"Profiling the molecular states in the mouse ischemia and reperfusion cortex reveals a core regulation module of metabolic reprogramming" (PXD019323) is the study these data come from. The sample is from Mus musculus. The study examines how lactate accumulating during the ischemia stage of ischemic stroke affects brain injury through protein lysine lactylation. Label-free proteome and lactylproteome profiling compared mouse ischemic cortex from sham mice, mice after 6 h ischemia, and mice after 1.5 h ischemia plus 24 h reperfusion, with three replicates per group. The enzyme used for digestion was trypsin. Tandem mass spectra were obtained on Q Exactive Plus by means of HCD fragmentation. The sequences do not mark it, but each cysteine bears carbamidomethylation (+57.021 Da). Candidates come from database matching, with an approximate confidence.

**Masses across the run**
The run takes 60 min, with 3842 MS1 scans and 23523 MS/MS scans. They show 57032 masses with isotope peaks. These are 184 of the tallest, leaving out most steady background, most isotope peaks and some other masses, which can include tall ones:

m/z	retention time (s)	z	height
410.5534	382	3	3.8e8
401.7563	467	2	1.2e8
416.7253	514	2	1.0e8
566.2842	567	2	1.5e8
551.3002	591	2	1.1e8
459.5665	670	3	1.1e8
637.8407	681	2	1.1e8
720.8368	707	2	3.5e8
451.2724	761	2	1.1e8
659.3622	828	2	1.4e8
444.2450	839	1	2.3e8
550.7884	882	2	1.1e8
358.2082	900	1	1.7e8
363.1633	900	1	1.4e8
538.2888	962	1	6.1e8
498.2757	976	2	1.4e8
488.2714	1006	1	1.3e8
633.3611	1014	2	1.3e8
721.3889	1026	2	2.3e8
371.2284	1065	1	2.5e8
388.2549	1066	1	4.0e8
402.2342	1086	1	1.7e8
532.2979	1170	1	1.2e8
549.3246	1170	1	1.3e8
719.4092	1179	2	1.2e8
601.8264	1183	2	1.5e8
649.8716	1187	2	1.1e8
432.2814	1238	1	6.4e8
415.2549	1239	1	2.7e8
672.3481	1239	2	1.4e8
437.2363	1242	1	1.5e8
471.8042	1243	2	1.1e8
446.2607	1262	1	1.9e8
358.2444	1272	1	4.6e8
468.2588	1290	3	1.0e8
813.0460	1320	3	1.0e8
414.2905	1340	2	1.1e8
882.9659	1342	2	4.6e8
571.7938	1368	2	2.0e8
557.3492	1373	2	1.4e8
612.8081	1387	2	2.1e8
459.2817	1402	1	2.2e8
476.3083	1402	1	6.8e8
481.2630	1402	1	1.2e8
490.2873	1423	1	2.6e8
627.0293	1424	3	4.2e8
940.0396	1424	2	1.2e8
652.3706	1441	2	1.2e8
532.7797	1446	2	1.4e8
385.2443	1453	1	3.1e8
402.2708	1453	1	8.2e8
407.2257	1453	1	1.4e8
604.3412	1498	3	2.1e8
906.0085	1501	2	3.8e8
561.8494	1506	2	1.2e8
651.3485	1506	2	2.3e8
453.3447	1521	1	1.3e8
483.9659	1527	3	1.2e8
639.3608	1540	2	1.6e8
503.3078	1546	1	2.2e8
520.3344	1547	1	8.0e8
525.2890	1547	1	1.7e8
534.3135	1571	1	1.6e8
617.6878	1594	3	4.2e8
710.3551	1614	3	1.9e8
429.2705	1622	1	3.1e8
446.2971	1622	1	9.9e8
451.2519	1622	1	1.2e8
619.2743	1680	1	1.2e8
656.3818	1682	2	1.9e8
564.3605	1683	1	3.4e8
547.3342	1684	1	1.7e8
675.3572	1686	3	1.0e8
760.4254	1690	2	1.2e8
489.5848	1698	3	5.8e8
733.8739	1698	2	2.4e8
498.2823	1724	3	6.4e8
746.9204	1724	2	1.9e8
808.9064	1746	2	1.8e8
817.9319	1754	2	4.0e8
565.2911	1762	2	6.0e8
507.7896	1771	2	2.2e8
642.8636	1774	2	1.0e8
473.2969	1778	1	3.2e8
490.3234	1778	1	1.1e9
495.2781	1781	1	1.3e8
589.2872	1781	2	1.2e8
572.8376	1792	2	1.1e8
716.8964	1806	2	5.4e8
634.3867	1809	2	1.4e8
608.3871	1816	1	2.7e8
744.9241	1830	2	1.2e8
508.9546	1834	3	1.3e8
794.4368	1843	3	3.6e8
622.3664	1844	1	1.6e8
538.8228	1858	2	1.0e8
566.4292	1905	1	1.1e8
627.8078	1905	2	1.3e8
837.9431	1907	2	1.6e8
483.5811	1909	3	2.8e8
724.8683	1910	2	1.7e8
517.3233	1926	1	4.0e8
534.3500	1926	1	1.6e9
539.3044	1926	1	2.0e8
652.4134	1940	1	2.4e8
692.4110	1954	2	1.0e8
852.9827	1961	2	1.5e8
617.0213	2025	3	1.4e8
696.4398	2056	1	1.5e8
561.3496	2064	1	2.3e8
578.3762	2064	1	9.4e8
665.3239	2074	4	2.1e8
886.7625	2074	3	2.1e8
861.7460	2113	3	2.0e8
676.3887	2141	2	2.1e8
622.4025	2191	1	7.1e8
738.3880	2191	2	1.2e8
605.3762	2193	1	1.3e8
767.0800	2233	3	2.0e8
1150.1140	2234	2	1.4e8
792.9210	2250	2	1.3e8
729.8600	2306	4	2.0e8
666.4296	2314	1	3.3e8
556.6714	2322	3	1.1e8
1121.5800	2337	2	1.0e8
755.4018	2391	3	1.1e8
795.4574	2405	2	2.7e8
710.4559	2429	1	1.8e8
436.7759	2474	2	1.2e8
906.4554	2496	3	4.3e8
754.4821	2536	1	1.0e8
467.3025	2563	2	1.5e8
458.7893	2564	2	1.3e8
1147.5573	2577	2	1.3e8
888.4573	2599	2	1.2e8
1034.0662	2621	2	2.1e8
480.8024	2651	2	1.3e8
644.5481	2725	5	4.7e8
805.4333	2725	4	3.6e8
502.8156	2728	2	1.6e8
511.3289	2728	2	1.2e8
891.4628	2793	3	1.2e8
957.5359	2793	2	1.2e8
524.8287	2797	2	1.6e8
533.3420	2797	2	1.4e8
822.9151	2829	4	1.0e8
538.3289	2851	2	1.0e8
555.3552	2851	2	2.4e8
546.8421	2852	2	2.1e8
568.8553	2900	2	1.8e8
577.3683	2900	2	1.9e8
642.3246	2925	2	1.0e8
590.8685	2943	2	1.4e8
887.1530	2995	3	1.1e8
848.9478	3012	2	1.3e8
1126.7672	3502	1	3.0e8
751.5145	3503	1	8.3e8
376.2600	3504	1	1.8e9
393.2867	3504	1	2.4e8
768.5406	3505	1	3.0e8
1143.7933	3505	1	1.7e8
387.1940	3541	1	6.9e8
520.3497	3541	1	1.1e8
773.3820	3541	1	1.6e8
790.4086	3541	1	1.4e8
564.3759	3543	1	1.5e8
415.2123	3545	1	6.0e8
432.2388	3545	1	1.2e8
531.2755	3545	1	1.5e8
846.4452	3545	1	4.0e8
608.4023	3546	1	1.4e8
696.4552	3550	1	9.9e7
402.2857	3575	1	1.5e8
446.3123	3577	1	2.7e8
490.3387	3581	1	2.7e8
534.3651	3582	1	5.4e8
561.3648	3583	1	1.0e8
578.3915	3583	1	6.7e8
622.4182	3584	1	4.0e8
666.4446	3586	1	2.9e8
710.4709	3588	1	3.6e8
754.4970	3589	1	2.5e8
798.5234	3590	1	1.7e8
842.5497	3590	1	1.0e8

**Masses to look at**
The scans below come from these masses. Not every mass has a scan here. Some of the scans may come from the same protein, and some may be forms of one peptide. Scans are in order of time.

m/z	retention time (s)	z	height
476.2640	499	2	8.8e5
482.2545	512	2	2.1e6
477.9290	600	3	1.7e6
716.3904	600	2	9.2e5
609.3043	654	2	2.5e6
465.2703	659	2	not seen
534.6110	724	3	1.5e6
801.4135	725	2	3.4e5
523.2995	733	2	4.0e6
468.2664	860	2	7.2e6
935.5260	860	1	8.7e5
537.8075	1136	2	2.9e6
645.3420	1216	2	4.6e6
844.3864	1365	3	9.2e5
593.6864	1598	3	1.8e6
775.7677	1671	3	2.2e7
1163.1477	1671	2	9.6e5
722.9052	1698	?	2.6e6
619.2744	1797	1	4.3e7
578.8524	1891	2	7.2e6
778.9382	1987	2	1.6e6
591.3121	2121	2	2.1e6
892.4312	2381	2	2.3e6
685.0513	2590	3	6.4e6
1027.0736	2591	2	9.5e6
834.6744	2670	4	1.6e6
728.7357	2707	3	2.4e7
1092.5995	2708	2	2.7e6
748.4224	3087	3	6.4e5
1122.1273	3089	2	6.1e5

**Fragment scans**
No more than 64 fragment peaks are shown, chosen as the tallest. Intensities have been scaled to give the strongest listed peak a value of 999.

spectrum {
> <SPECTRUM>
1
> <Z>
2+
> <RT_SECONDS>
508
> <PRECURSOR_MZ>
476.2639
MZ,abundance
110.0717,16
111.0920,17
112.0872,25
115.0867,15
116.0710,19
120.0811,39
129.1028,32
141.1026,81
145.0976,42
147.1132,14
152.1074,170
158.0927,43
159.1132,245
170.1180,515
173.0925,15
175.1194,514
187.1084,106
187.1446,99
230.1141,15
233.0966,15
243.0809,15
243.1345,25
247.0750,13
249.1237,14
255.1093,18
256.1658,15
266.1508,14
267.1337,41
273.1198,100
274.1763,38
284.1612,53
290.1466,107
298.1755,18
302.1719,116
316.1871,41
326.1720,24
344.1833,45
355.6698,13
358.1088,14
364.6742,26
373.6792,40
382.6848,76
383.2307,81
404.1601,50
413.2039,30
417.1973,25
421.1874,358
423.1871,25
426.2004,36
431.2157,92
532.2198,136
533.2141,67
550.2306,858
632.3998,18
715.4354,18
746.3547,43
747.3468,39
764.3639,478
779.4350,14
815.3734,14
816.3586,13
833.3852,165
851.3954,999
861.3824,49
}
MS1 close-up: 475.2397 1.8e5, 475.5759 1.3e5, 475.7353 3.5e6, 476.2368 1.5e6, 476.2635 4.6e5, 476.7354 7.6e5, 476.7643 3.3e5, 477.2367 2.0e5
Fragment assignments: none made
Top hit: unknown

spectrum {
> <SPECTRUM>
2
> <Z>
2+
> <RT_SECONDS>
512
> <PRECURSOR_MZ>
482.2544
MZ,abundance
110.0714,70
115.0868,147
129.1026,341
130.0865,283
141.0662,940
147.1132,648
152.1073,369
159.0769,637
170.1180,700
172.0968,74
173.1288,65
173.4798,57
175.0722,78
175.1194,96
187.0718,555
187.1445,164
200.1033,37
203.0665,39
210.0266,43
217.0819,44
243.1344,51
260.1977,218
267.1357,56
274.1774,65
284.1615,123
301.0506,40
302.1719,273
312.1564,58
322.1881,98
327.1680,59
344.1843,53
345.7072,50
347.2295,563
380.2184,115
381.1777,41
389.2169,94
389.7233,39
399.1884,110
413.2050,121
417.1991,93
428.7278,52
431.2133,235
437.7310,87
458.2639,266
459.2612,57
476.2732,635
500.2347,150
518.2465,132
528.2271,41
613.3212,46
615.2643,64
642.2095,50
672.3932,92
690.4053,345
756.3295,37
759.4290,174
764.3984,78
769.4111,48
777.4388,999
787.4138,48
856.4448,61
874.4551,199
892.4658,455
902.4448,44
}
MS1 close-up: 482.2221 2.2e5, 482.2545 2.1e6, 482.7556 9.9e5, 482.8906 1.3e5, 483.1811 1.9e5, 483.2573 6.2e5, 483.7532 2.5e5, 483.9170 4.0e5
Fragment assignments: 129.1026 y1-18 | 130.0865 y1-17 | 147.1132 y1 | 159.0769 a2 | 175.0722 DS-28 internal | 187.0718 b2 | 203.0665 DS internal | 217.0819 ES internal | 260.1977 y2 | 274.1774 SK[+86.0368]-28 internal | 284.1615 SK[+86.0368]-18 internal | 302.1719 SK[+86.0368] internal | 344.1843 K[+86.0368]E internal | 345.7072 y5^2 | 347.2295 y3 | 380.2184 y6-18^2 | 399.1884 DSK[+86.0368]-18 internal | 413.2050 SK[+86.0368]E-18 internal | 417.1991 DSK[+86.0368] internal | 431.2133 SK[+86.0368]E internal | 437.7310 y7-18^2 | 458.2639 y4-18 | 476.2732 y4 | 518.2465 SK[+86.0368]ES internal | 672.3932 y5-18 | 690.4053 y5 | 759.4290 y6-18 | 777.4388 y6 | 874.4551 y7-18 | 892.4658 y7
Top hit: ADSK[+86.0368]ESLK
Confidence: 0.90
From: Microtubule-associated protein 1A (Map1a, Q9QYR6)

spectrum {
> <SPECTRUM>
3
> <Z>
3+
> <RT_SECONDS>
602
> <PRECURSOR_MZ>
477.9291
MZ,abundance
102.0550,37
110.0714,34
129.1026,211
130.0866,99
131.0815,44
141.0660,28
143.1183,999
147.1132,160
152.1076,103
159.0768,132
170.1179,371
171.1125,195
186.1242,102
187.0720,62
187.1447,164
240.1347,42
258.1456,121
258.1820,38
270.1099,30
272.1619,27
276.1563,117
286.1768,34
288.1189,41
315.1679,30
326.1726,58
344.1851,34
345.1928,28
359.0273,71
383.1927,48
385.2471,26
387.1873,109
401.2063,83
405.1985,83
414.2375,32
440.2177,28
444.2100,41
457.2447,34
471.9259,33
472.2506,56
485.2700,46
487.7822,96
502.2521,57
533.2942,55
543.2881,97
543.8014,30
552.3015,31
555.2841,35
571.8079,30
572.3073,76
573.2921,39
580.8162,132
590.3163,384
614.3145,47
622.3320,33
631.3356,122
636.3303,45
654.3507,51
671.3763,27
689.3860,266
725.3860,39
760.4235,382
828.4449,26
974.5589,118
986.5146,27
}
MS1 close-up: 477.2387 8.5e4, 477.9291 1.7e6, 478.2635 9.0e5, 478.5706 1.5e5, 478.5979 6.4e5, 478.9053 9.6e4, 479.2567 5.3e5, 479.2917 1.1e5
Fragment assignments: 102.0550 E immonium | 129.1026 y1-18 | 130.0866 y1-17 | 131.0815 TG-28 internal | 141.0660 TG-18 internal | 143.1183 a2 | 147.1132 y1 | 159.0768 TG internal | 171.1125 b2 | 186.1242 GK internal | 187.0720 GE internal | 258.1456 y2-18 | 258.1820 K[+86.0368]A-28 internal | 270.1099 TGE-18 internal | 272.1619 b3 | 276.1563 y2 | 286.1768 K[+86.0368]A internal | 288.1189 TGE internal | 315.1679 GKE internal | 326.1726 EK[+86.0368]-18 internal | 344.1851 EK[+86.0368] internal | 345.1928 y6^2 | 383.1927 GEK[+86.0368]-18 internal | 385.2471 K[+86.0368]AV internal | 387.1873 y3-18 | 401.2063 GEK[+86.0368] internal | 405.1985 y3 | 414.2375 VGKE internal | 440.2177 b5-18 | 444.2100 GKEE internal | 471.9259 precursor-18^3 | 472.2506 precursor-17^3 | 487.7822 y8^2 | 502.2521 TGEK[+86.0368] internal | 533.2942 y4 | 552.3015 y9^2 | 571.8079 y10-18^2 | 572.3073 y5-18 | 573.2921 y5-17 | 580.8162 y10^2 | 590.3163 y5 | 622.3320 y11-18^2 | 631.3356 y11^2 | 654.3507 b6-18 | 671.3763 y6-18 | 689.3860 y6 | 725.3860 b7-18 | 760.4235 y7 | 974.5589 y8
Top hit: GLTGEK[+86.0368]AVGKEEK
Confidence: 0.90
From: Microtubule-associated protein 1A (Map1a, Q9QYR6)

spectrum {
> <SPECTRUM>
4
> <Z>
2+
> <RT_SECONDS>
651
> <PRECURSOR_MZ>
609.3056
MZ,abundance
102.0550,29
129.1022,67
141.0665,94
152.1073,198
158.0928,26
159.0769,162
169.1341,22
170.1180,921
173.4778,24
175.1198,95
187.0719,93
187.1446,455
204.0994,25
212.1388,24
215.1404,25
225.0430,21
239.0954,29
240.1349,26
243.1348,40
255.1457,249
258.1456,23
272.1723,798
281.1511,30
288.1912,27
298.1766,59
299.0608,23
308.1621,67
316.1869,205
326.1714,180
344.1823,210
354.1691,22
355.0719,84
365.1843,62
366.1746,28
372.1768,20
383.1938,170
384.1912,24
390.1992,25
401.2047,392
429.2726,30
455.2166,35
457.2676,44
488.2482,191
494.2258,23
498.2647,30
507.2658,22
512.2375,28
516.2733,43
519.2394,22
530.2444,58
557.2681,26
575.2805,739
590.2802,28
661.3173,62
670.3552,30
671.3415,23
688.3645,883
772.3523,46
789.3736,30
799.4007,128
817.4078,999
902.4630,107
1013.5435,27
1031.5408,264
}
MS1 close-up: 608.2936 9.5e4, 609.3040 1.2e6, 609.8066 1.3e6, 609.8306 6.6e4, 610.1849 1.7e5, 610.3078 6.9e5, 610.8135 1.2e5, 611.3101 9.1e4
Fragment assignments: 102.0550 E immonium | 158.0928 y1-17 | 159.0769 a2 | 175.1198 y1 | 187.0719 b2 | 215.1404 EL-28 internal | 243.1348 EL internal | 255.1457 y2-17 | 272.1723 y2 | 316.1869 EK[+86.0368]-28 internal | 326.1714 EK[+86.0368]-18 internal | 344.1823 EK[+86.0368] internal | 383.1938 b3-18 | 384.1912 y3-17 | 401.2047 b3 | 457.2676 K[+86.0368]EL internal | 488.2482 y4 | 507.2658 y8-18^2 | 512.2375 b4-18 | 516.2733 y8^2 | 530.2444 b4 | 557.2681 y5-18 | 575.2805 y5 | 670.3552 y6-18 | 671.3415 y6-17 | 688.3645 y6 | 799.4007 y7-18 | 1031.5408 y8
Top hit: GEK[+86.0368]ELSSEPR
Confidence: 0.90
From: Microtubule-associated protein 1A (Map1a, Q9QYR6)

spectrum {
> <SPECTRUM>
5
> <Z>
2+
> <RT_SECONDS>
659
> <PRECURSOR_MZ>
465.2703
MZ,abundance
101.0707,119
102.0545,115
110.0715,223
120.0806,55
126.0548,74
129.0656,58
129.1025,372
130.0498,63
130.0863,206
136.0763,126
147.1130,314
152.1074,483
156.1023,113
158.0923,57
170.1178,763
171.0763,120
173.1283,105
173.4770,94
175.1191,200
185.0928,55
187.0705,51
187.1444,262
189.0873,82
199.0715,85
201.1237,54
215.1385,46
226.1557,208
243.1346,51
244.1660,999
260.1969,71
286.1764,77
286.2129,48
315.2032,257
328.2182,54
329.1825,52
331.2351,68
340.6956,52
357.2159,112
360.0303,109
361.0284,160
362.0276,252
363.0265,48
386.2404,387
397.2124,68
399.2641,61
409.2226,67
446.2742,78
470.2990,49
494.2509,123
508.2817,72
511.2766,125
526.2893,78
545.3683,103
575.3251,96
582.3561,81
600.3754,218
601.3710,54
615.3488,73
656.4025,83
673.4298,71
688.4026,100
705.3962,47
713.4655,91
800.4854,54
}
Fragment assignments: 102.0545 a1 | 129.1025 y1-18 | 130.0863 y1-17 | 147.1130 y1 | 189.0873 a2 | 199.0715 b2-18 | 226.1557 y2-18 | 244.1660 y2 | 315.2032 y3 | 357.2159 K[+86.0368]AA internal | 386.2404 y4 | 399.2641 LK[+86.0368]A internal | 470.2990 LK[+86.0368]AA internal | 526.2893 b4-18 | 600.3754 y5 | 800.4854 y7
Top hit: ESLK[+86.0368]AAPK
Confidence: 0.90
From: Microtubule-associated protein 1A (Map1a, Q9QYR6)

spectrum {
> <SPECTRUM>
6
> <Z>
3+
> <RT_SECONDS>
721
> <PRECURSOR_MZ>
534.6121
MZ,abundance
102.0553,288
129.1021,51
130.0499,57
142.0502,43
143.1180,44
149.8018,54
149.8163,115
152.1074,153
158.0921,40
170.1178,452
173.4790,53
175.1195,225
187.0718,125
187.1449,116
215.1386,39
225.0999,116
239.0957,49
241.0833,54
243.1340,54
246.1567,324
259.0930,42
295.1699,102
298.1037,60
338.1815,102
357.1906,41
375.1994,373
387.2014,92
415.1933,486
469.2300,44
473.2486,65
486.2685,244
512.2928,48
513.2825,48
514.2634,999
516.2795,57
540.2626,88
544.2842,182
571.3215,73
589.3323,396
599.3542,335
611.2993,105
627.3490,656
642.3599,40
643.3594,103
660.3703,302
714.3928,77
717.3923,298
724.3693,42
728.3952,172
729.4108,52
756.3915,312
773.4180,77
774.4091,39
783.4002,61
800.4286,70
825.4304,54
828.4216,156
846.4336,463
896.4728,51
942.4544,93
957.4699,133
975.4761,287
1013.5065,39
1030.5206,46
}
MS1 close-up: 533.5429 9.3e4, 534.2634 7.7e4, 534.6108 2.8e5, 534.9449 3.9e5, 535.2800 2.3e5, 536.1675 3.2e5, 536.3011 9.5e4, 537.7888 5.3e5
Fragment assignments: 102.0553 E immonium | 158.0921 y1-17 | 175.1195 y1 | 187.0718 EG internal | 215.1386 LE-28 internal | 241.0833 EE-18 internal | 243.1340 LE internal | 246.1567 y2 | 259.0930 EE internal | 295.1699 y4^2 | 357.1906 y3-18 | 375.1994 y3 | 387.2014 a3 | 415.1933 b3 | 486.2685 a4 | 514.2634 b4 | 571.3215 y4-18 | 589.3323 y4 | 599.3542 a5 | 627.3490 b5 | 642.3599 y5-18 | 660.3703 y5 | 717.3923 y6 | 728.3952 a6 | 756.3915 b6 | 828.4216 y7-18 | 846.4336 y7 | 942.4544 b8 | 957.4699 y8-18 | 975.4761 y8
Top hit: REEVLEEGAK[+86.0368]EAR
Confidence: 0.90
From: Microtubule-associated protein 1A (Map1a, Q9QYR6)

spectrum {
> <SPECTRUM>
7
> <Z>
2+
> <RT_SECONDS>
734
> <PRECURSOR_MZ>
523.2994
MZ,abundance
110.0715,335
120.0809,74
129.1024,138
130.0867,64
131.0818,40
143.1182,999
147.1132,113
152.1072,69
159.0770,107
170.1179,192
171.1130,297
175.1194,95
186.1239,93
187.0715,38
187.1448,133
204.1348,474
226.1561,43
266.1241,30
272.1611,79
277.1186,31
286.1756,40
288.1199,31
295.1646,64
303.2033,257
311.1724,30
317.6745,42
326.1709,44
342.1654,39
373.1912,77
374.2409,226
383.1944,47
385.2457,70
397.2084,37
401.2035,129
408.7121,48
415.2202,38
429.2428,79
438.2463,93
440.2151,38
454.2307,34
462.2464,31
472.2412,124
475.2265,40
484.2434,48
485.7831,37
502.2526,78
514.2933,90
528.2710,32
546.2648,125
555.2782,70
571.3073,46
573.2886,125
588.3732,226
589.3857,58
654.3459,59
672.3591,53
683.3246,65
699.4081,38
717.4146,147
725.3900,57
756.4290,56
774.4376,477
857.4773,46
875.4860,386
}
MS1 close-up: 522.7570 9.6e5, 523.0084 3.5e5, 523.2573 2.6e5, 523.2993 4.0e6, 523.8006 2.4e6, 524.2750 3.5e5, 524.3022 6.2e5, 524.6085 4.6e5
Against scan 3, the neutral mass is about 386.18 Da lighter. The peaks in common include scan 3's b2, b3 and y1. Moved by the same mass, divided by the ion's charge: that scan's y5 to 204.1348 (y2 here), y6 to 303.2033 (y3 here), y7 to 374.2409 (y4 here), y8 to 588.3732 (y5 here), y11^2 to 438.2463 (y8^2 here).
Fragment assignments: 129.1024 y1-18 | 130.0867 y1-17 | 131.0818 TG-28 internal | 143.1182 a2 | 147.1132 y1 | 159.0770 TG internal | 171.1130 b2 | 186.1239 y2-18 | 187.0715 GE internal | 204.1348 y2 | 272.1611 b3 | 286.1756 y3-17 | 288.1199 TGE internal | 303.2033 y3 | 311.1724 b4-18 | 374.2409 y4 | 383.1944 GEK[+86.0368]-18 internal | 385.2457 K[+86.0368]AV internal | 397.2084 EK[+86.0368]A-18 internal | 401.2035 GEK[+86.0368] internal | 415.2202 EK[+86.0368]A internal | 429.2428 y8-18^2 | 438.2463 y8^2 | 440.2151 b5-18 | 472.2412 GEK[+86.0368]A internal | 485.7831 y9-18^2 | 502.2526 TGEK[+86.0368] internal | 514.2933 precursor-18^2 | 588.3732 y5 | 654.3459 b6-18 | 672.3591 b6 | 699.4081 y6-18 | 717.4146 y6 | 725.3900 b7-18 | 756.4290 y7-18 | 774.4376 y7 | 857.4773 y8-18 | 875.4860 y8
Top hit: GLTGEK[+86.0368]AVGK
Confidence: 0.90
From: Microtubule-associated protein 1A (Map1a, Q9QYR6)

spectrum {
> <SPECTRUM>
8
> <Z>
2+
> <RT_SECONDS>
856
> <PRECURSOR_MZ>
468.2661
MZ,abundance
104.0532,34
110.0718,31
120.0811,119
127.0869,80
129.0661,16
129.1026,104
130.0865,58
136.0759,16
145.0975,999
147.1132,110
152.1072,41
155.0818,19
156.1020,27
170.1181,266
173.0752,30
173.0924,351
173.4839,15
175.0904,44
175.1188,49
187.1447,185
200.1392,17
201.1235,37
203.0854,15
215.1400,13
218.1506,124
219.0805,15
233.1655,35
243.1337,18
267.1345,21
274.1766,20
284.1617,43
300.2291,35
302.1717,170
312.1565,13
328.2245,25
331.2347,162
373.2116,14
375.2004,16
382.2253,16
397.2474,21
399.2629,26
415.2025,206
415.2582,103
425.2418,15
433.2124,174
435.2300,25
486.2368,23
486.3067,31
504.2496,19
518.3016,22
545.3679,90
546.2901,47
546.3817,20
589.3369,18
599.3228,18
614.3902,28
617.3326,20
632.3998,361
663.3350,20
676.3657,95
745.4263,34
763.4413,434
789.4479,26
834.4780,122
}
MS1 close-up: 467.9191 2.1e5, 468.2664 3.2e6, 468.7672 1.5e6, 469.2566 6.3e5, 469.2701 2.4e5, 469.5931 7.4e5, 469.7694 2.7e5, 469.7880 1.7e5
Fragment assignments: 104.0532 M immonium | 129.1026 y1-18 | 130.0865 y1-17 | 145.0975 a2 | 147.1132 y1 | 155.0818 b2-18 | 173.0924 b2 | 175.0904 AM-28 internal | 200.1392 y2-18 | 201.1235 y2-17 | 203.0854 AM internal | 218.1506 y2 | 219.0805 MS internal | 274.1766 SK[+86.0368]-28 internal | 284.1617 SK[+86.0368]-18 internal | 300.2291 K[+86.0368]L-28 internal | 302.1717 SK[+86.0368] internal | 328.2245 K[+86.0368]L internal | 331.2347 y3 | 382.2253 y6^2 | 397.2474 SK[+86.0368]L-18 internal | 399.2629 K[+86.0368]LA internal | 415.2025 MSK[+86.0368]-18 internal | 415.2582 SK[+86.0368]L internal | 433.2124 MSK[+86.0368] internal | 504.2496 AMSK[+86.0368] internal | 545.3679 y4 | 614.3902 y5-18 | 632.3998 y5 | 745.4263 y6-18 | 763.4413 y6 | 834.4780 y7
Top hit: TAMSK[+86.0368]LAK
Confidence: 0.90
From: Microtubule-associated protein 1A (Map1a, Q9QYR6)

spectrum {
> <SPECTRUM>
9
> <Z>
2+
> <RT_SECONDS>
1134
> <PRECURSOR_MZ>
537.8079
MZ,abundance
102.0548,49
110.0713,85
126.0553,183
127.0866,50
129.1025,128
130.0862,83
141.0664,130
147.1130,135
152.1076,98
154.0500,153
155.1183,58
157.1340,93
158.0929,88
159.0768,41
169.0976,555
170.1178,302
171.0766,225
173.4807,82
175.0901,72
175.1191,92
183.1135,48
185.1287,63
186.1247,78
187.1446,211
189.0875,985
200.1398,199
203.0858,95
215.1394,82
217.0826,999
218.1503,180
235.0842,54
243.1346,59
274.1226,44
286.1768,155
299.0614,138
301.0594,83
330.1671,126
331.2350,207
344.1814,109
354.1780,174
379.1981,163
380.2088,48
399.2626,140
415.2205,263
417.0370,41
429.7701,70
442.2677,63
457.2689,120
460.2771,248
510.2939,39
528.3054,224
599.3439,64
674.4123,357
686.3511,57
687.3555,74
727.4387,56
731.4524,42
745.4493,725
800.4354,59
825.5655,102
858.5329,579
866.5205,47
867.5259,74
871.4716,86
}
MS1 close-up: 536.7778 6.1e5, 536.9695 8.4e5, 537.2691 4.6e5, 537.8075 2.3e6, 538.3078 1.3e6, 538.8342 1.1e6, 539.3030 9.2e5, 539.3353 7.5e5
Fragment assignments: 102.0548 E immonium | 129.1025 y1-18 | 130.0862 y1-17 | 147.1130 y1 | 157.1340 LA-28 internal | 185.1287 LA internal | 189.0875 a2 | 200.1398 y2-18 | 215.1394 EL-28 internal | 217.0826 b2 | 218.1503 y2 | 243.1346 EL internal | 286.1768 AK[+86.0368] internal | 330.1671 b3 | 331.2350 y3 | 344.1814 K[+86.0368]E internal | 399.2626 LAK[+86.0368] internal | 415.2205 AK[+86.0368]E internal | 429.7701 y7^2 | 442.2677 y4-18 | 457.2689 K[+86.0368]EL internal | 460.2771 y4 | 528.3054 ELAK[+86.0368] internal | 674.4123 y5 | 727.4387 y6-18 | 745.4493 y6 | 858.5329 y7
Top hit: SELAK[+86.0368]ELAK
Confidence: 0.90
From: Microtubule-associated protein 1A (Map1a, Q9QYR6)

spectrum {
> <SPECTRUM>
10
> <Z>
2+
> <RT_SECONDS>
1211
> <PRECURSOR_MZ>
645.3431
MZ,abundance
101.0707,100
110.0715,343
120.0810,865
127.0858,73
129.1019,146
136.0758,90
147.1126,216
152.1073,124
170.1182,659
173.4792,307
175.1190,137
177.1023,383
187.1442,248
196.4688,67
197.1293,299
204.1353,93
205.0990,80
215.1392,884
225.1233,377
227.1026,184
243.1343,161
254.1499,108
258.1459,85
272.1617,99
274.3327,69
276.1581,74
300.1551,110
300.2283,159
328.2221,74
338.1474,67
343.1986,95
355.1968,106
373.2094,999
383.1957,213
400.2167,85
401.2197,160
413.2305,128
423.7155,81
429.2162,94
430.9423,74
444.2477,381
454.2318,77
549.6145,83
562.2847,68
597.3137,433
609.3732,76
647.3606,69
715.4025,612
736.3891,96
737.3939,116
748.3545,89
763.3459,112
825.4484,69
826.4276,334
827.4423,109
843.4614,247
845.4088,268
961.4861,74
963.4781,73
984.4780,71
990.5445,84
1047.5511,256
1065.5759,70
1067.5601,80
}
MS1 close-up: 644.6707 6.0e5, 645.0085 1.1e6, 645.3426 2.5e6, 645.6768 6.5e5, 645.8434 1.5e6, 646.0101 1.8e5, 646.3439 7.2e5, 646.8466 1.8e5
Fragment assignments: 101.0707 Q immonium | 120.0810 F immonium | 129.1019 y1-18 | 147.1126 y1 | 177.1023 GF-28 internal | 205.0990 GF internal | 215.1392 a2 | 225.1233 b2-18 | 227.1026 PE internal | 243.1343 b2 | 258.1459 y2-18 | 272.1617 a3 | 276.1581 y2 | 300.1551 b3 | 343.1986 GK[+86.0368]A internal | 355.1968 y3-18 | 373.2094 y3 | 413.2305 y7-18^2 | 423.7155 b7^2 | 429.2162 b4-18 | 444.2477 y4 | 715.4025 y6 | 825.4484 y7-18 | 826.4276 y7-17 | 843.4614 y7 | 990.5445 y8 | 1047.5511 y9
Top hit: ELGFQGK[+86.0368]APEK
Confidence: 0.90
From: Microtubule-associated protein 1A (Map1a, Q9QYR6)

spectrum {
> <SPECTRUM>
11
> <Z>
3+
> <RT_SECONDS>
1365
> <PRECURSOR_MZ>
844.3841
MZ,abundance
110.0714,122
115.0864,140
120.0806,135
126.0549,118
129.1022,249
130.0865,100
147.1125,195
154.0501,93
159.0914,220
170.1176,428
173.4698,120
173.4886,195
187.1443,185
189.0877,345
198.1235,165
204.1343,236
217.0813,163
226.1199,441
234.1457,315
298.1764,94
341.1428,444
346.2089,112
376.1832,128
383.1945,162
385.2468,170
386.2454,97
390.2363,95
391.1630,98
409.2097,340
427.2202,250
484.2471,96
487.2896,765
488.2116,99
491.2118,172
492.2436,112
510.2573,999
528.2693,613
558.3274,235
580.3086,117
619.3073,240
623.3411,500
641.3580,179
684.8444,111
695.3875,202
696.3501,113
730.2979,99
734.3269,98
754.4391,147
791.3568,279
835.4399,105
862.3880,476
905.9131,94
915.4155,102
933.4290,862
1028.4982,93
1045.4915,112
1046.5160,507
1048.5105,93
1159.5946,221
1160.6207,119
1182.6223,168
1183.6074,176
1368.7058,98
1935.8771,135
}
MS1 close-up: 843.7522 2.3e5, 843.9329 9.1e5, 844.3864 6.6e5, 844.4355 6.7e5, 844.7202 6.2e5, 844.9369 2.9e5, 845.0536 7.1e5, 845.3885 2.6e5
Fragment assignments: 110.0714 H immonium | 120.0806 F immonium | 129.1022 y1-18 | 130.0865 y1-17 | 147.1125 y1 | 159.0914 W immonium | 189.0877 a2 | 217.0813 b2 | 226.1199 APG internal | 234.1457 y2 | 390.2363 y4 | 391.1630 QDF internal | 487.2896 y5 | 558.3274 y6 | 684.8444 y12^2 | 695.3875 y7 | 905.9131 y16-17^2 | 1045.4915 y18^2 | 1182.6223 y11 | 1368.7058 y12
Top hit: SEPQDFQEDSWGDTK[+86.0368]HAPGVSK
Confidence: 0.40
From: Microtubule-associated protein 1A (Map1a, Q9QYR6), if the peptide is right

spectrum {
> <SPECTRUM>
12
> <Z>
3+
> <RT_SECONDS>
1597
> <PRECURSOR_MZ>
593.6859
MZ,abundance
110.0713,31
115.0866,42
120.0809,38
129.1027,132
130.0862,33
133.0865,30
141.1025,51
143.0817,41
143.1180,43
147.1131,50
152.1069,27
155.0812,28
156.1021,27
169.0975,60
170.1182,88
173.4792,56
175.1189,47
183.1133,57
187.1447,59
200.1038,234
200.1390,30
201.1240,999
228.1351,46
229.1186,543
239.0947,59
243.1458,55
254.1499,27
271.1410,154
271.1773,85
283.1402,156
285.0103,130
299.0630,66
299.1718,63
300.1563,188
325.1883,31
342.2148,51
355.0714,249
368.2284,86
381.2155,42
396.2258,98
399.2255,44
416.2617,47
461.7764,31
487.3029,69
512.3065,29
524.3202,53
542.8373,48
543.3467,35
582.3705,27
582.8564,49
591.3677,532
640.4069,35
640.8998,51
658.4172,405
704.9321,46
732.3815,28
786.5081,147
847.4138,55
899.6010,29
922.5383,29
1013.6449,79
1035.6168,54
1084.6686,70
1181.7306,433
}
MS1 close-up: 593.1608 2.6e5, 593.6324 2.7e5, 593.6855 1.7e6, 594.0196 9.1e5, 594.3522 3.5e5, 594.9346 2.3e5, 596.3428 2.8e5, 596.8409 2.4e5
Fragment assignments: 115.0866 AA-28 internal | 129.1027 y1-18 | 130.0862 y1-17 | 141.1025 PA-28 internal | 143.0817 AA internal | 147.1131 y1 | 169.0975 PA internal | 200.1038 AAG internal | 200.1390 NL-28 internal | 201.1240 a2 | 228.1351 NL internal | 229.1186 b2 | 271.1410 AAGA internal | 283.1402 PAN internal | 299.1718 ANL internal | 300.1563 b3 | 325.1883 GAVP internal | 381.2155 PSK[+86.0368]-18 internal | 396.2258 PANL internal | 399.2255 PSK[+86.0368] internal | 512.3065 PSK[+86.0368]I internal | 524.3202 PANLK internal | 542.8373 y9^2 | 543.3467 y4-18 | 582.3705 y10-18^2 | 582.8564 y10-17^2 | 591.3677 y10^2 | 640.4069 y5-18 | 640.8998 y11^2 | 658.4172 y5 | 704.9321 y13^2 | 786.5081 y6 | 899.6010 y7 | 1013.6449 y8 | 1084.6686 y9 | 1181.7306 y10
Top hit: DLAAGAVPANLKPSK[+86.0368]IK
Confidence: 0.90
From: Microtubule-associated protein 1A (Map1a, Q9QYR6)

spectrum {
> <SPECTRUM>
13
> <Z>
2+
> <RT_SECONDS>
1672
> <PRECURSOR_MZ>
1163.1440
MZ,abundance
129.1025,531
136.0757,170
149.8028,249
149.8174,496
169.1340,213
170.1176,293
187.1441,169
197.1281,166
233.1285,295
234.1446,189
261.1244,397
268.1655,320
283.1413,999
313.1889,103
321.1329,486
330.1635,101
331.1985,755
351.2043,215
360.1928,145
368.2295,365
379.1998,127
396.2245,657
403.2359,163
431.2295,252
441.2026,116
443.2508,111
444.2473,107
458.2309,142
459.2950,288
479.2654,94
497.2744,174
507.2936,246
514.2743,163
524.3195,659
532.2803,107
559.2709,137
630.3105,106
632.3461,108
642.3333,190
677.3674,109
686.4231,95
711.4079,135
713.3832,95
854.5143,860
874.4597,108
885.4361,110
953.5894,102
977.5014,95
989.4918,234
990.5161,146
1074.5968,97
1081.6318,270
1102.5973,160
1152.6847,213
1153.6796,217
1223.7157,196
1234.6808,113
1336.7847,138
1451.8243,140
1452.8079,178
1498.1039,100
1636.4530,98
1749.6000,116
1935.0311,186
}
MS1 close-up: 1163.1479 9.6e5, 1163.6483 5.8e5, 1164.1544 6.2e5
Fragment assignments: 129.1025 y1-18 | 136.0757 Y immonium | 233.1285 a2 | 234.1446 y2 | 261.1244 b2 | 268.1655 PVA internal | 283.1413 PAN internal | 313.1889 y3-18 | 331.1985 y3 | 360.1928 b3 | 396.2245 PANL internal | 403.2359 a4 | 431.2295 b4 | 443.2508 K[+86.0368]DL internal | 444.2473 TQK[+86.0368] internal | 459.2950 y4 | 497.2744 PVATQ internal | 514.2743 b5-18 | 524.3195 PANLK internal | 532.2803 b5 | 559.2709 TQK[+86.0368]D internal | 642.3333 b6-18 | 686.4231 y6 | 711.4079 PVATQK[+86.0368] internal | 854.5143 y8 | 874.4597 b7 | 953.5894 y9 | 989.4918 b8 | 1081.6318 y11 | 1102.5973 b9 | 1152.6847 y12 | 1153.6796 y12 M+1 | 1223.7157 y13 | 1336.7847 y14 | 1451.8243 y15
Top hit: YPVATQK[+86.0368]DLAAGAVPANLKPSK
Confidence: 0.90
From: Microtubule-associated protein 1A (Map1a, Q9QYR6)

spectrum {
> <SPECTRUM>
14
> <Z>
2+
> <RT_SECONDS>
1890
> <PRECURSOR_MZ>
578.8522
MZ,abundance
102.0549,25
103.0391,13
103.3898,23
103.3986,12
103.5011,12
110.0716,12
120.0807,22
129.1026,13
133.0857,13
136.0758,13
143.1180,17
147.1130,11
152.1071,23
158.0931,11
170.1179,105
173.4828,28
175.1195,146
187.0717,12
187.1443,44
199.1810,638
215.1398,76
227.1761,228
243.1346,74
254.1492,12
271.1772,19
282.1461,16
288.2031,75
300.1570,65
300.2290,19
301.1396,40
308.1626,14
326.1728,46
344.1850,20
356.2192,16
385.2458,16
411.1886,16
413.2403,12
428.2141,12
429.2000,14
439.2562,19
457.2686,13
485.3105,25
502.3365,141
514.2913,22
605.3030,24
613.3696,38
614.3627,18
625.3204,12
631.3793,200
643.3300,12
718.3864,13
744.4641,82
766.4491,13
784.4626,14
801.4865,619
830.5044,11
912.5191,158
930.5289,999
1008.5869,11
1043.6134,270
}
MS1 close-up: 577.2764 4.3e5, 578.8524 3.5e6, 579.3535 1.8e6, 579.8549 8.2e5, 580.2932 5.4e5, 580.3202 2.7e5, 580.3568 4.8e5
Fragment assignments: 102.0549 E immonium | 158.0931 y1-17 | 175.1195 y1 | 187.0717 EG internal | 199.1810 a2 | 215.1398 LE-28 internal | 227.1761 b2 | 243.1346 LE internal | 271.1772 y2-17 | 282.1461 LEG-18 internal | 288.2031 y2 | 300.1570 LEG internal | 326.1728 EK[+86.0368]-18 internal | 344.1850 EK[+86.0368] internal | 356.2192 b3 | 385.2458 a4 | 413.2403 b4 | 429.2000 EGLE internal | 439.2562 LEK[+86.0368]-18 internal | 457.2686 LEK[+86.0368] internal | 485.3105 y3-17 | 502.3365 y3 | 514.2913 GLEK[+86.0368] internal | 613.3696 y4-18 | 631.3793 y4 | 744.4641 y5 | 784.4626 y6-17 | 801.4865 y6 | 912.5191 y7-18 | 930.5289 y7 | 1043.6134 y8
Top hit: ILEGLEK[+86.0368]LR
Confidence: 0.90
From: Microtubule-associated protein 1A (Map1a, Q9QYR6)

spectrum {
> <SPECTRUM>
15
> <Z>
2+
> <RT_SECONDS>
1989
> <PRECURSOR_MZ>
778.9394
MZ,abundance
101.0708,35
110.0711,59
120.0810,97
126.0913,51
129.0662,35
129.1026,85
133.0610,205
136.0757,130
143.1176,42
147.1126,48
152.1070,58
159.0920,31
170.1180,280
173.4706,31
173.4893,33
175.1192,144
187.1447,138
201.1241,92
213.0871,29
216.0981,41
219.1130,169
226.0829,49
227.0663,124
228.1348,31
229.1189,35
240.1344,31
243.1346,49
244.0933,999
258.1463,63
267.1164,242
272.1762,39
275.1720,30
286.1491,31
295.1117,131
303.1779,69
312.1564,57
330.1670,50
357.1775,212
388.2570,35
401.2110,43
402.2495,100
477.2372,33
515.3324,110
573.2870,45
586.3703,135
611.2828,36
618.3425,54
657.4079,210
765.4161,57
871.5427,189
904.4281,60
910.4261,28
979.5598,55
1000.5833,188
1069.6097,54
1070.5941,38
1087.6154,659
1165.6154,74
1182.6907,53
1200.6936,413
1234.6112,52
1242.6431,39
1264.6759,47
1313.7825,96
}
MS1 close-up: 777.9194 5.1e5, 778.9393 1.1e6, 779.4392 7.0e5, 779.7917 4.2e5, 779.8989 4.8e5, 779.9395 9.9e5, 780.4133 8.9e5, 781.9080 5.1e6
Fragment assignments: 101.0708 Q immonium | 175.1192 y1 | 201.1241 LS internal | 216.0981 a2 | 226.0829 b2-18 | 227.0663 b2-17 | 228.1348 VQ internal | 244.0933 b2 | 286.1491 y2-17 | 303.1779 y2 | 312.1564 LSE-18 internal | 330.1670 LSE internal | 357.1775 b3 | 402.2495 y3 | 515.3324 y4 | 586.3703 y5 | 657.4079 y6 | 871.5427 y7 | 1000.5833 y8 | 1069.6097 y9-18 | 1070.5941 y9-17 | 1087.6154 y9 | 1182.6907 y10-18 | 1200.6936 y10 | 1313.7825 y11
Top hit: DQILSEK[+86.0368]AALVQR
Confidence: 0.90
From: Microtubule-associated protein 1A (Map1a, Q9QYR6)

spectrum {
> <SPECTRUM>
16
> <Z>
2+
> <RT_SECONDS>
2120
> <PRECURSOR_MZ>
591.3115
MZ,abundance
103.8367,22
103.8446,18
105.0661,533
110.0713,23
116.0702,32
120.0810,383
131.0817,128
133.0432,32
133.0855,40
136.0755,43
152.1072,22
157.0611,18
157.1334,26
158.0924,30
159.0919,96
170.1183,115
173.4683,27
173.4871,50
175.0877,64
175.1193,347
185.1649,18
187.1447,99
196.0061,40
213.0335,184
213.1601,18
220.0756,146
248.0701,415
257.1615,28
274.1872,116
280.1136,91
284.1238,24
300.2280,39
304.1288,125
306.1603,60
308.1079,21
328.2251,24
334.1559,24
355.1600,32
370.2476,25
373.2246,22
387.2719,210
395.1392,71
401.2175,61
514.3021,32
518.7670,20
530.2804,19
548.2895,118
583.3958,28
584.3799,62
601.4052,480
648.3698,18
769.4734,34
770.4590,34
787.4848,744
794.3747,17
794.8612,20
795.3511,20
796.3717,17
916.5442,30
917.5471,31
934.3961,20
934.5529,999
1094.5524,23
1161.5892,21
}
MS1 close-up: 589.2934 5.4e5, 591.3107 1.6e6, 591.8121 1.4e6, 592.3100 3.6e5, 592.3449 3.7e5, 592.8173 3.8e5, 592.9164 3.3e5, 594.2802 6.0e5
Fragment assignments: 120.0810 F immonium | 133.0432 C(cam) immonium | 158.0924 y1-17 | 159.0919 W immonium | 175.1193 y1 | 185.1649 LV-28 internal | 213.1601 LV internal | 220.0756 a2 | 248.0701 b2 | 257.1615 y2-17 | 274.1872 y2 | 280.1136 CF-28 internal | 300.2280 K[+86.0368]L-28 internal | 306.1603 FW-28 internal | 308.1079 CF internal | 328.2251 K[+86.0368]L internal | 334.1559 FW internal | 370.2476 y3-17 | 373.2246 WK[+86.0368]-28 internal | 387.2719 y3 | 395.1392 b3 | 401.2175 WK[+86.0368] internal | 514.3021 WK[+86.0368]L internal | 548.2895 FWK[+86.0368] internal | 583.3958 y4-18 | 584.3799 y4-17 | 601.4052 y4 | 770.4590 y5-17 | 787.4848 y5 | 795.3511 b5 | 934.5529 y6
Top hit: SCFWK[+86.0368]LVR
Confidence: 0.90
From: Microtubule-associated protein 1A (Map1a, Q9QYR6)

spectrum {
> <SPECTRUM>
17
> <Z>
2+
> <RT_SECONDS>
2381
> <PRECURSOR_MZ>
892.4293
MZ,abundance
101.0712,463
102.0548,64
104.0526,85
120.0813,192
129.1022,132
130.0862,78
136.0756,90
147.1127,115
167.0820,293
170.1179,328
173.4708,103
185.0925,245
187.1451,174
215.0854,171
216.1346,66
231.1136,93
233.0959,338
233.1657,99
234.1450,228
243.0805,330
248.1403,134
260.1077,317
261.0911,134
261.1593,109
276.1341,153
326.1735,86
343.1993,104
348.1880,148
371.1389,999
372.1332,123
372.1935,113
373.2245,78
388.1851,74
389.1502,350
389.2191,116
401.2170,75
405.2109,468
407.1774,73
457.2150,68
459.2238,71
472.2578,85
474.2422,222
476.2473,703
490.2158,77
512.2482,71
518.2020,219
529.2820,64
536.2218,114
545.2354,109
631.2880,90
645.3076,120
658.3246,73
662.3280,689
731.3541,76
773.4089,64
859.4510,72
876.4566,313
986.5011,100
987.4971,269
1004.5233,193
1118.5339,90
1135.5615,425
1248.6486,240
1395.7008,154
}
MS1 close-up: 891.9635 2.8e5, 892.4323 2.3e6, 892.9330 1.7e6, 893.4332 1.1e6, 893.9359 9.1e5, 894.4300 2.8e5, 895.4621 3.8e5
Fragment assignments: 101.0712 Q immonium | 102.0548 a1 | 104.0526 M immonium | 120.0813 F immonium | 129.1022 y1-18 | 130.0862 y1-17 | 147.1127 y1 | 216.1346 y2-18 | 233.0959 a2 | 233.1657 FL-28 internal | 234.1450 y2 | 243.0805 b2-18 | 248.1403 QF-28 internal | 260.1077 MQ internal | 261.0911 b2 | 261.1593 FL internal | 276.1341 QF internal | 343.1993 QK[+86.0368] internal | 348.1880 y3 | 371.1389 b3-18 | 373.2245 K[+86.0368]W-28 internal | 388.1851 y4-17 | 389.1502 b3 | 389.2191 QFL internal | 401.2170 K[+86.0368]W internal | 405.2109 y4 | 407.1774 MQF internal | 459.2238 y5-17 | 472.2578 K[+86.0368]WA internal | 474.2422 MQK[+86.0368] internal | 476.2473 y5 | 518.2020 b4-18 | 529.2820 QK[+86.0368]W internal | 536.2218 b4 | 631.2880 b5-18 | 645.3076 y6-17 | 662.3280 y6 | 876.4566 y7 | 986.5011 y8-18 | 987.4971 y8-17 | 1004.5233 y8 | 1118.5339 y9-17 | 1135.5615 y9 | 1248.6486 y10 | 1395.7008 y11
Top hit: EMQFLMQK[+86.0368]WAGNSK
Confidence: 0.90
From: Microtubule-associated protein 1A (Map1a, Q9QYR6)

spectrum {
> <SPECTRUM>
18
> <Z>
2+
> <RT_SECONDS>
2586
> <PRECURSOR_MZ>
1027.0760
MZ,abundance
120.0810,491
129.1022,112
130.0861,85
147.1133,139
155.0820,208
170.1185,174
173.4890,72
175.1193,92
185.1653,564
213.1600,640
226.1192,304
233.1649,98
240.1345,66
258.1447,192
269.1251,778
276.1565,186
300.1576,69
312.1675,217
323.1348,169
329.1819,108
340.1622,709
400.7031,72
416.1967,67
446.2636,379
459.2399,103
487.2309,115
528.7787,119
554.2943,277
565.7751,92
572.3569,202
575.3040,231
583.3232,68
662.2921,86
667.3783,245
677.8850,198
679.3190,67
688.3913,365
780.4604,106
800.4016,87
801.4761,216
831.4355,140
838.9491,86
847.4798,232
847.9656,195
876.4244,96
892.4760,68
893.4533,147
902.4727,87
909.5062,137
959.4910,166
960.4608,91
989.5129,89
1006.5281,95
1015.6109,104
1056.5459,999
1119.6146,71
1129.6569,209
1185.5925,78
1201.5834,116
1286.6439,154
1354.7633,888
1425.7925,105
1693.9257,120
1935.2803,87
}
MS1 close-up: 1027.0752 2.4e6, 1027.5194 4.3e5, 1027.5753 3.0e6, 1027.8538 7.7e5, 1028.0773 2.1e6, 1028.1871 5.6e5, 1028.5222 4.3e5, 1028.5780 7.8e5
Fragment assignments: 120.0810 F immonium | 129.1022 y1-18 | 130.0861 y1-17 | 147.1133 y1 | 185.1653 a2 | 213.1600 b2 | 258.1447 y2-18 | 269.1251 PGN internal | 276.1565 y2 | 300.1576 LEG internal | 340.1622 PQN internal | 416.1967 FPGN internal | 446.2636 y4 | 554.2943 PQNK[+86.0368] internal | 575.3040 y5 | 667.3783 PQNK[+86.0368]I internal | 677.8850 y11^2 | 688.3913 y6 | 780.4604 PQNK[+86.0368]IL internal | 801.4761 y7 | 838.9491 y15-17^2 | 1015.6109 y8 | 1129.6569 y9 | 1354.7633 y11 | 1425.7925 y12 | 1693.9257 y15
Top hit: VLFPGNAPQNK[+86.0368]ILEGLEK
Confidence: 0.90
From: Microtubule-associated protein 1A (Map1a, Q9QYR6)

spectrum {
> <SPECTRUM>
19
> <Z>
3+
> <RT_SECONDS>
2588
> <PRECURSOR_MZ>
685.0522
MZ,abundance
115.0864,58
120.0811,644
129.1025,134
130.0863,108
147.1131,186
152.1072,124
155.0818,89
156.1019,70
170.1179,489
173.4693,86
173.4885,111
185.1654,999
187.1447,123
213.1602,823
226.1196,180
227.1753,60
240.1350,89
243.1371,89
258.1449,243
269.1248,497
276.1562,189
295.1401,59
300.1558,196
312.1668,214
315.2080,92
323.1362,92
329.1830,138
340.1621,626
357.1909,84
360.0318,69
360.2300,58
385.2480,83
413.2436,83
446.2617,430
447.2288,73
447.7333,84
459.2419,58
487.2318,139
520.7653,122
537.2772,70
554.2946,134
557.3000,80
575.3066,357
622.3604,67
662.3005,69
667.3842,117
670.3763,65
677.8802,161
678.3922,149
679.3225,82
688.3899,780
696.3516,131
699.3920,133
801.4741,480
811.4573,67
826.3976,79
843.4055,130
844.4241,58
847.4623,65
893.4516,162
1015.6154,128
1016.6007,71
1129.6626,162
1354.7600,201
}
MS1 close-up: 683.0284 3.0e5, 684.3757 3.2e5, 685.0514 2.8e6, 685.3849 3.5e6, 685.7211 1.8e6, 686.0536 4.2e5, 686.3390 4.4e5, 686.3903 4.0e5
Same neutral mass as scan 18, in a different charge state and at about the same time. Recurring here: scan 18's y2, y4, y5, y6, y7, y8, y11 and y11^2.
Fragment assignments: 120.0811 F immonium | 129.1025 y1-18 | 130.0863 y1-17 | 147.1131 y1 | 155.0818 PG internal | 185.1654 a2 | 213.1602 b2 | 226.1196 PQ internal | 227.1753 IL internal | 243.1371 LE internal | 258.1449 y2-18 | 269.1248 PGN internal | 276.1562 y2 | 300.1558 LEG internal | 329.1830 NK[+86.0368] internal | 340.1621 PQN internal | 360.2300 b3 | 413.2436 ILEG internal | 446.2617 y4 | 554.2946 PQNK[+86.0368] internal | 557.3000 y5-18 | 575.3066 y5 | 667.3842 PQNK[+86.0368]I internal | 670.3763 y6-18 | 677.8802 y11^2 | 688.3899 y6 | 801.4741 y7 | 847.4623 y15^2 | 1015.6154 y8 | 1354.7600 y11
Top hit: VLFPGNAPQNK[+86.0368]ILEGLEK
Confidence: 0.90
From: Microtubule-associated protein 1A (Map1a, Q9QYR6)

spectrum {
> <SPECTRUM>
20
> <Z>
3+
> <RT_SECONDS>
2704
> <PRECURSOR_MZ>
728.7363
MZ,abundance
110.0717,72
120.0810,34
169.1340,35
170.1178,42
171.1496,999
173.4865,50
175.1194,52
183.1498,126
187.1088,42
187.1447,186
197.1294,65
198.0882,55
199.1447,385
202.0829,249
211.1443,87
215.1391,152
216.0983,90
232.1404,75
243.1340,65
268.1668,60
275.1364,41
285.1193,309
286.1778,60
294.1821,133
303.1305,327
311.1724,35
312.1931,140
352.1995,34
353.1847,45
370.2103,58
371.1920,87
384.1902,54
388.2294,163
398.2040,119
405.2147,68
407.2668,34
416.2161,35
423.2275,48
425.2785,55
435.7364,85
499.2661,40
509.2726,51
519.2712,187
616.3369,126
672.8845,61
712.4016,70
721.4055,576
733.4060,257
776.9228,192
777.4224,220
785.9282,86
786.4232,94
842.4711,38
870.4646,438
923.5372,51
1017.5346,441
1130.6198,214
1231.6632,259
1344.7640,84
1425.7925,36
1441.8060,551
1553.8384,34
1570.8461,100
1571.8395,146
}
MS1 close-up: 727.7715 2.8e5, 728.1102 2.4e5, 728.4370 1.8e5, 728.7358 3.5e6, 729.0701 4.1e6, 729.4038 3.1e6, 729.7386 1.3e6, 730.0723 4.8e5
Fragment assignments: 110.0717 H immonium | 120.0810 F immonium | 171.1496 a2 | 175.1194 y1 | 183.1498 PL-28 internal | 187.1088 VS internal | 187.1447 TI-28 internal | 197.1294 TI-18 internal | 198.0882 NT-18 internal | 199.1447 b2 | 202.0829 SN internal | 211.1443 PL internal | 215.1391 TI internal | 216.0983 NT internal | 232.1404 y2 | 243.1340 IE internal | 268.1668 b3-18 | 285.1193 SNT-18 internal | 286.1778 b3 | 294.1821 PLT-18 internal | 303.1305 SNT internal | 312.1931 PLT internal | 352.1995 HK[+86.0368] internal | 388.2294 y4 | 416.2161 SNTI internal | 425.2785 PLTL internal | 435.7364 y7^2 | 499.2661 FHK[+86.0368] internal | 509.2726 y8^2 | 519.2712 y5 | 616.3369 y10^2 | 672.8845 y11^2 | 712.4016 y12-18^2 | 721.4055 y12^2 | 733.4060 y6 | 776.9228 y13-18^2 | 777.4224 y13-18^2 M+1 | 785.9282 y13^2 | 786.4232 y13^2 M+1 | 842.4711 y14^2 | 870.4646 y7 | 1017.5346 y8 | 1130.6198 y9 | 1231.6632 y10 | 1344.7640 y11 | 1441.8060 y12 | 1570.8461 y13 | 1571.8395 y13 M+1
Top hit: VVSNTIEPLTLFHK[+86.0368]MGVGR
Confidence: 0.90
From: Microtubule-associated protein 1A (Map1a, Q9QYR6)

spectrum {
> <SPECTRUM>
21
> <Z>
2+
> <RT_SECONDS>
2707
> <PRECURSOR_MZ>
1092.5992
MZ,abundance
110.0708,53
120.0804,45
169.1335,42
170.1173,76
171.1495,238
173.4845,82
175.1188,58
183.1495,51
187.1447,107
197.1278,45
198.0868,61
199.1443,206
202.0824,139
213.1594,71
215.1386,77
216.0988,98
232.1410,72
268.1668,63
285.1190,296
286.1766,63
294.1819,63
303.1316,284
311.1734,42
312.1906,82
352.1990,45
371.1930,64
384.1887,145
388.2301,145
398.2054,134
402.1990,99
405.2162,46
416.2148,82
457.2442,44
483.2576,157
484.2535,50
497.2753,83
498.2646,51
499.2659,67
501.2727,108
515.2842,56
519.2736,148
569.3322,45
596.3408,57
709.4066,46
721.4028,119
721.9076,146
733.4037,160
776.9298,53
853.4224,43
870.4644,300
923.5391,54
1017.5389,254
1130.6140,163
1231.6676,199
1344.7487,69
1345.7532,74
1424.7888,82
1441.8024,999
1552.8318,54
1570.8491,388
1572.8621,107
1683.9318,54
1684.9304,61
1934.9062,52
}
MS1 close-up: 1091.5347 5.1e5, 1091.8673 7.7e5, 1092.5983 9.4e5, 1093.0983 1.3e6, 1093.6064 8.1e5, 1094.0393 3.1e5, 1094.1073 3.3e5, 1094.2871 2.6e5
Same neutral mass as scan 20, in a different charge state and at about the same time. The peaks in common include that scan's y7, y8, y9, y10, y11, y12, y12^2 and y13.
Fragment assignments: 110.0708 H immonium | 120.0804 F immonium | 171.1495 a2 | 175.1188 y1 | 187.1447 TI-28 internal | 197.1278 TI-18 internal | 198.0868 NT-18 internal | 199.1443 b2 | 202.0824 SN internal | 215.1386 TI internal | 216.0988 NT internal | 232.1410 y2 | 268.1668 b3-18 | 285.1190 SNT-18 internal | 286.1766 b3 | 294.1819 PLT-18 internal | 303.1316 SNT internal | 312.1906 PLT internal | 352.1990 HK[+86.0368] internal | 388.2301 y4 | 402.1990 VSNT internal | 416.2148 SNTI internal | 483.2576 b5-18 | 499.2659 FHK[+86.0368] internal | 501.2727 b5 | 519.2736 y5 | 596.3408 b6-18 | 709.4066 PLTLFH internal | 721.4028 y12^2 | 721.9076 y12^2 M+1 | 733.4037 y6 | 776.9298 y13-18^2 | 870.4644 y7 | 1017.5389 y8 | 1130.6140 y9 | 1231.6676 y10 | 1344.7487 y11 | 1345.7532 y11 M+1 | 1424.7888 y12-17 | 1441.8024 y12 | 1552.8318 y13-18 | 1570.8491 y13 | 1683.9318 y14 | 1684.9304 y14 M+1
Top hit: VVSNTIEPLTLFHK[+86.0368]MGVGR
Confidence: 0.90
From: Microtubule-associated protein 1A (Map1a, Q9QYR6)

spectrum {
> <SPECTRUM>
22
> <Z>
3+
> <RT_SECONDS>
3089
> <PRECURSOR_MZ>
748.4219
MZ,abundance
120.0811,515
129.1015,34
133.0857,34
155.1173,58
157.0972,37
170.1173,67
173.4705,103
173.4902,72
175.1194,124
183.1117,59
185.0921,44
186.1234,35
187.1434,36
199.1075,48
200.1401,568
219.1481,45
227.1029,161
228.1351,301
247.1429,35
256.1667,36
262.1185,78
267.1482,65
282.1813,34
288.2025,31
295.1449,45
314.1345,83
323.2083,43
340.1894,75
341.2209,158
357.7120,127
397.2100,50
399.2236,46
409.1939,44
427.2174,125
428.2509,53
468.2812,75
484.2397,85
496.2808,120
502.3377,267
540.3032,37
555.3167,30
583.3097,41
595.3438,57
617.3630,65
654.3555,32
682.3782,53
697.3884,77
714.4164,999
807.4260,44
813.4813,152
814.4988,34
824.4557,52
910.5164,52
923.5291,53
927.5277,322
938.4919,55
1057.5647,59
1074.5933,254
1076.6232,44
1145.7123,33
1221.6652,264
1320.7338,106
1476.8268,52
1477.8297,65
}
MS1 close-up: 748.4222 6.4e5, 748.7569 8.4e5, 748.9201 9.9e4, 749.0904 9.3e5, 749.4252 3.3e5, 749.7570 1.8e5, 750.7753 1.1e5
Fragment assignments: 120.0811 F immonium | 129.1015 GV-28 internal | 157.0972 GV internal | 175.1194 y1 | 185.0921 SP internal | 199.1075 PE-28 internal | 200.1401 a2 | 219.1481 VF-28 internal | 227.1029 PE internal | 228.1351 b2 | 247.1429 VF internal | 256.1667 GVV internal | 262.1185 FN internal | 267.1482 FF-28 internal | 288.2025 y2 | 295.1449 FF internal | 314.1345 SPE internal | 323.2083 b3-18 | 340.1894 PEL internal | 341.2209 b3 | 357.7120 y5^2 | 397.2100 PELG internal | 399.2236 ELGV internal | 427.2174 PDK[+86.0368] internal | 428.2509 b4 | 496.2808 PELGV internal | 502.3377 y3 | 540.3032 PDK[+86.0368]L internal | 595.3438 PELGVV internal | 617.3630 y4 | 697.3884 y5-17 | 714.4164 y5 | 807.4260 b8-17 | 813.4813 y6 | 824.4557 b8 | 923.5291 b9 | 927.5277 y7 | 1057.5647 y8-17 | 1074.5933 y8 | 1221.6652 y9 | 1320.7338 y10 | 1476.8268 y12 | 1477.8297 y12 M+1
Top hit: NLISPELGVVFFNVPDK[+86.0368]LR
Confidence: 0.90
From: Microtubule-associated protein 1A (Map1a, Q9QYR6)

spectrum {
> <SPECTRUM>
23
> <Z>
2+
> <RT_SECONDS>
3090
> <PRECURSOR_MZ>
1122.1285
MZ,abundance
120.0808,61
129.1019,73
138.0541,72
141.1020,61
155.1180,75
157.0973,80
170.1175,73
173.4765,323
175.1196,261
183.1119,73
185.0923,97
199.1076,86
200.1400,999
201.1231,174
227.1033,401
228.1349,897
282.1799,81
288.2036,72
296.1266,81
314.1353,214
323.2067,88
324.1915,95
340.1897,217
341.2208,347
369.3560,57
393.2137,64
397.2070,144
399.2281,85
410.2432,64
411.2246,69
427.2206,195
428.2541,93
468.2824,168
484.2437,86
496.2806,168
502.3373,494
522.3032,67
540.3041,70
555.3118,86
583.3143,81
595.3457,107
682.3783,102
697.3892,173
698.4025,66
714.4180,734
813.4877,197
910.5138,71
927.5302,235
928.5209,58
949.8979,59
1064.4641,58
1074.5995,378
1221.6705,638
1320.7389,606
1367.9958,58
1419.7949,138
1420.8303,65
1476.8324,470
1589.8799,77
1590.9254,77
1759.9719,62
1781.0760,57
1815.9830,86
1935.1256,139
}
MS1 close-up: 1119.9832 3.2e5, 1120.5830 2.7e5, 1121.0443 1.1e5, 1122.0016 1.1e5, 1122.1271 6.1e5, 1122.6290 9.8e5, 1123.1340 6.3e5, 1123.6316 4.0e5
The same neutral mass as scan 22, in a different charge state and at about the same time. Shared peaks include scan 22's y3, y5, y6, y7, y8, y9, y10 and y12.
Fragment assignments: 120.0808 F immonium | 129.1019 GV-28 internal | 157.0973 GV internal | 175.1196 y1 | 183.1119 IS-18 internal | 185.0923 SP internal | 199.1076 PE-28 internal | 200.1400 a2 | 201.1231 IS internal | 227.1033 PE internal | 228.1349 b2 | 288.2036 y2 | 296.1266 SPE-18 internal | 314.1353 SPE internal | 323.2067 b3-18 | 324.1915 b3-17 | 340.1897 PEL internal | 341.2208 b3 | 397.2070 PELG internal | 399.2281 ELGV internal | 410.2432 b4-18 | 411.2246 b4-17 | 427.2206 PDK[+86.0368] internal | 428.2541 b4 | 496.2806 PELGV internal | 502.3373 y3 | 540.3041 PDK[+86.0368]L internal | 595.3457 PELGVV internal | 697.3892 y5-17 | 714.4180 y5 | 813.4877 y6 | 910.5138 y7-17 | 927.5302 y7 | 1074.5995 y8 | 1221.6705 y9 | 1320.7389 y10 | 1419.7949 y11 | 1476.8324 y12
Top hit: NLISPELGVVFFNVPDK[+86.0368]LR
Confidence: 0.90
From: Microtubule-associated protein 1A (Map1a, Q9QYR6)

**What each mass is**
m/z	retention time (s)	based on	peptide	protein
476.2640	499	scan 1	no label	-
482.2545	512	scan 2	ADSK[+86.0368]ESLK	Map1a
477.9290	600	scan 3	GLTGEK[+86.0368]AVGKEEK	Map1a
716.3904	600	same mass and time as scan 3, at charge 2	GLTGEK[+86.0368]AVGKEEK	Map1a
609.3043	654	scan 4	GEK[+86.0368]ELSSEPR	Map1a
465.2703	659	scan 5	ESLK[+86.0368]AAPK	Map1a
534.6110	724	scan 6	REEVLEEGAK[+86.0368]EAR	Map1a
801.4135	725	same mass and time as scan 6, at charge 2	REEVLEEGAK[+86.0368]EAR	Map1a
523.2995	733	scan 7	GLTGEK[+86.0368]AVGK	Map1a
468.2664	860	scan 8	TAMSK[+86.0368]LAK	Map1a
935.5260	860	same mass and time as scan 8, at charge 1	TAMSK[+86.0368]LAK	Map1a
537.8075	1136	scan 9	SELAK[+86.0368]ELAK	Map1a
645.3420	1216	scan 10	ELGFQGK[+86.0368]APEK	Map1a
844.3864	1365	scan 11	SEPQDFQEDSWGDTK[+86.0368]HAPGVSK (only a guess)	Map1a, if the peptide is right
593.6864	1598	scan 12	DLAAGAVPANLKPSK[+86.0368]IK	Map1a
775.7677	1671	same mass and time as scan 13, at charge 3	YPVATQK[+86.0368]DLAAGAVPANLKPSK	Map1a
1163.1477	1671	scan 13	YPVATQK[+86.0368]DLAAGAVPANLKPSK	Map1a
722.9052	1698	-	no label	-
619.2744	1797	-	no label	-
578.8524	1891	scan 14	ILEGLEK[+86.0368]LR	Map1a
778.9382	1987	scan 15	DQILSEK[+86.0368]AALVQR	Map1a
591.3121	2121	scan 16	SCFWK[+86.0368]LVR	Map1a
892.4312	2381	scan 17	EMQFLMQK[+86.0368]WAGNSK	Map1a
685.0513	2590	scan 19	VLFPGNAPQNK[+86.0368]ILEGLEK	Map1a
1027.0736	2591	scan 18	VLFPGNAPQNK[+86.0368]ILEGLEK	Map1a
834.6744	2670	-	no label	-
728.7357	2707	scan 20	VVSNTIEPLTLFHK[+86.0368]MGVGR	Map1a
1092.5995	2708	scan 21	VVSNTIEPLTLFHK[+86.0368]MGVGR	Map1a
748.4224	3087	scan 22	NLISPELGVVFFNVPDK[+86.0368]LR	Map1a
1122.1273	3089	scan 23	NLISPELGVVFFNVPDK[+86.0368]LR	Map1a

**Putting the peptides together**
- Scans 2, 3, 4, 5, 6, 7, 8, 9, 10, 12, 13, 14, 15, 16, 17, 18, 19, 20, 21, 22 and 23: 18 peptides of Microtubule-associated protein 1A (Map1a, Q9QYR6). These scans cover residues 70-77, 126-144, 179-197, 211-224, 265-284, 291-314, 317-358, 494-503, 702-712, 930-942 and 1356-1368 of its 2776 residues. Scan 11 may belong here too.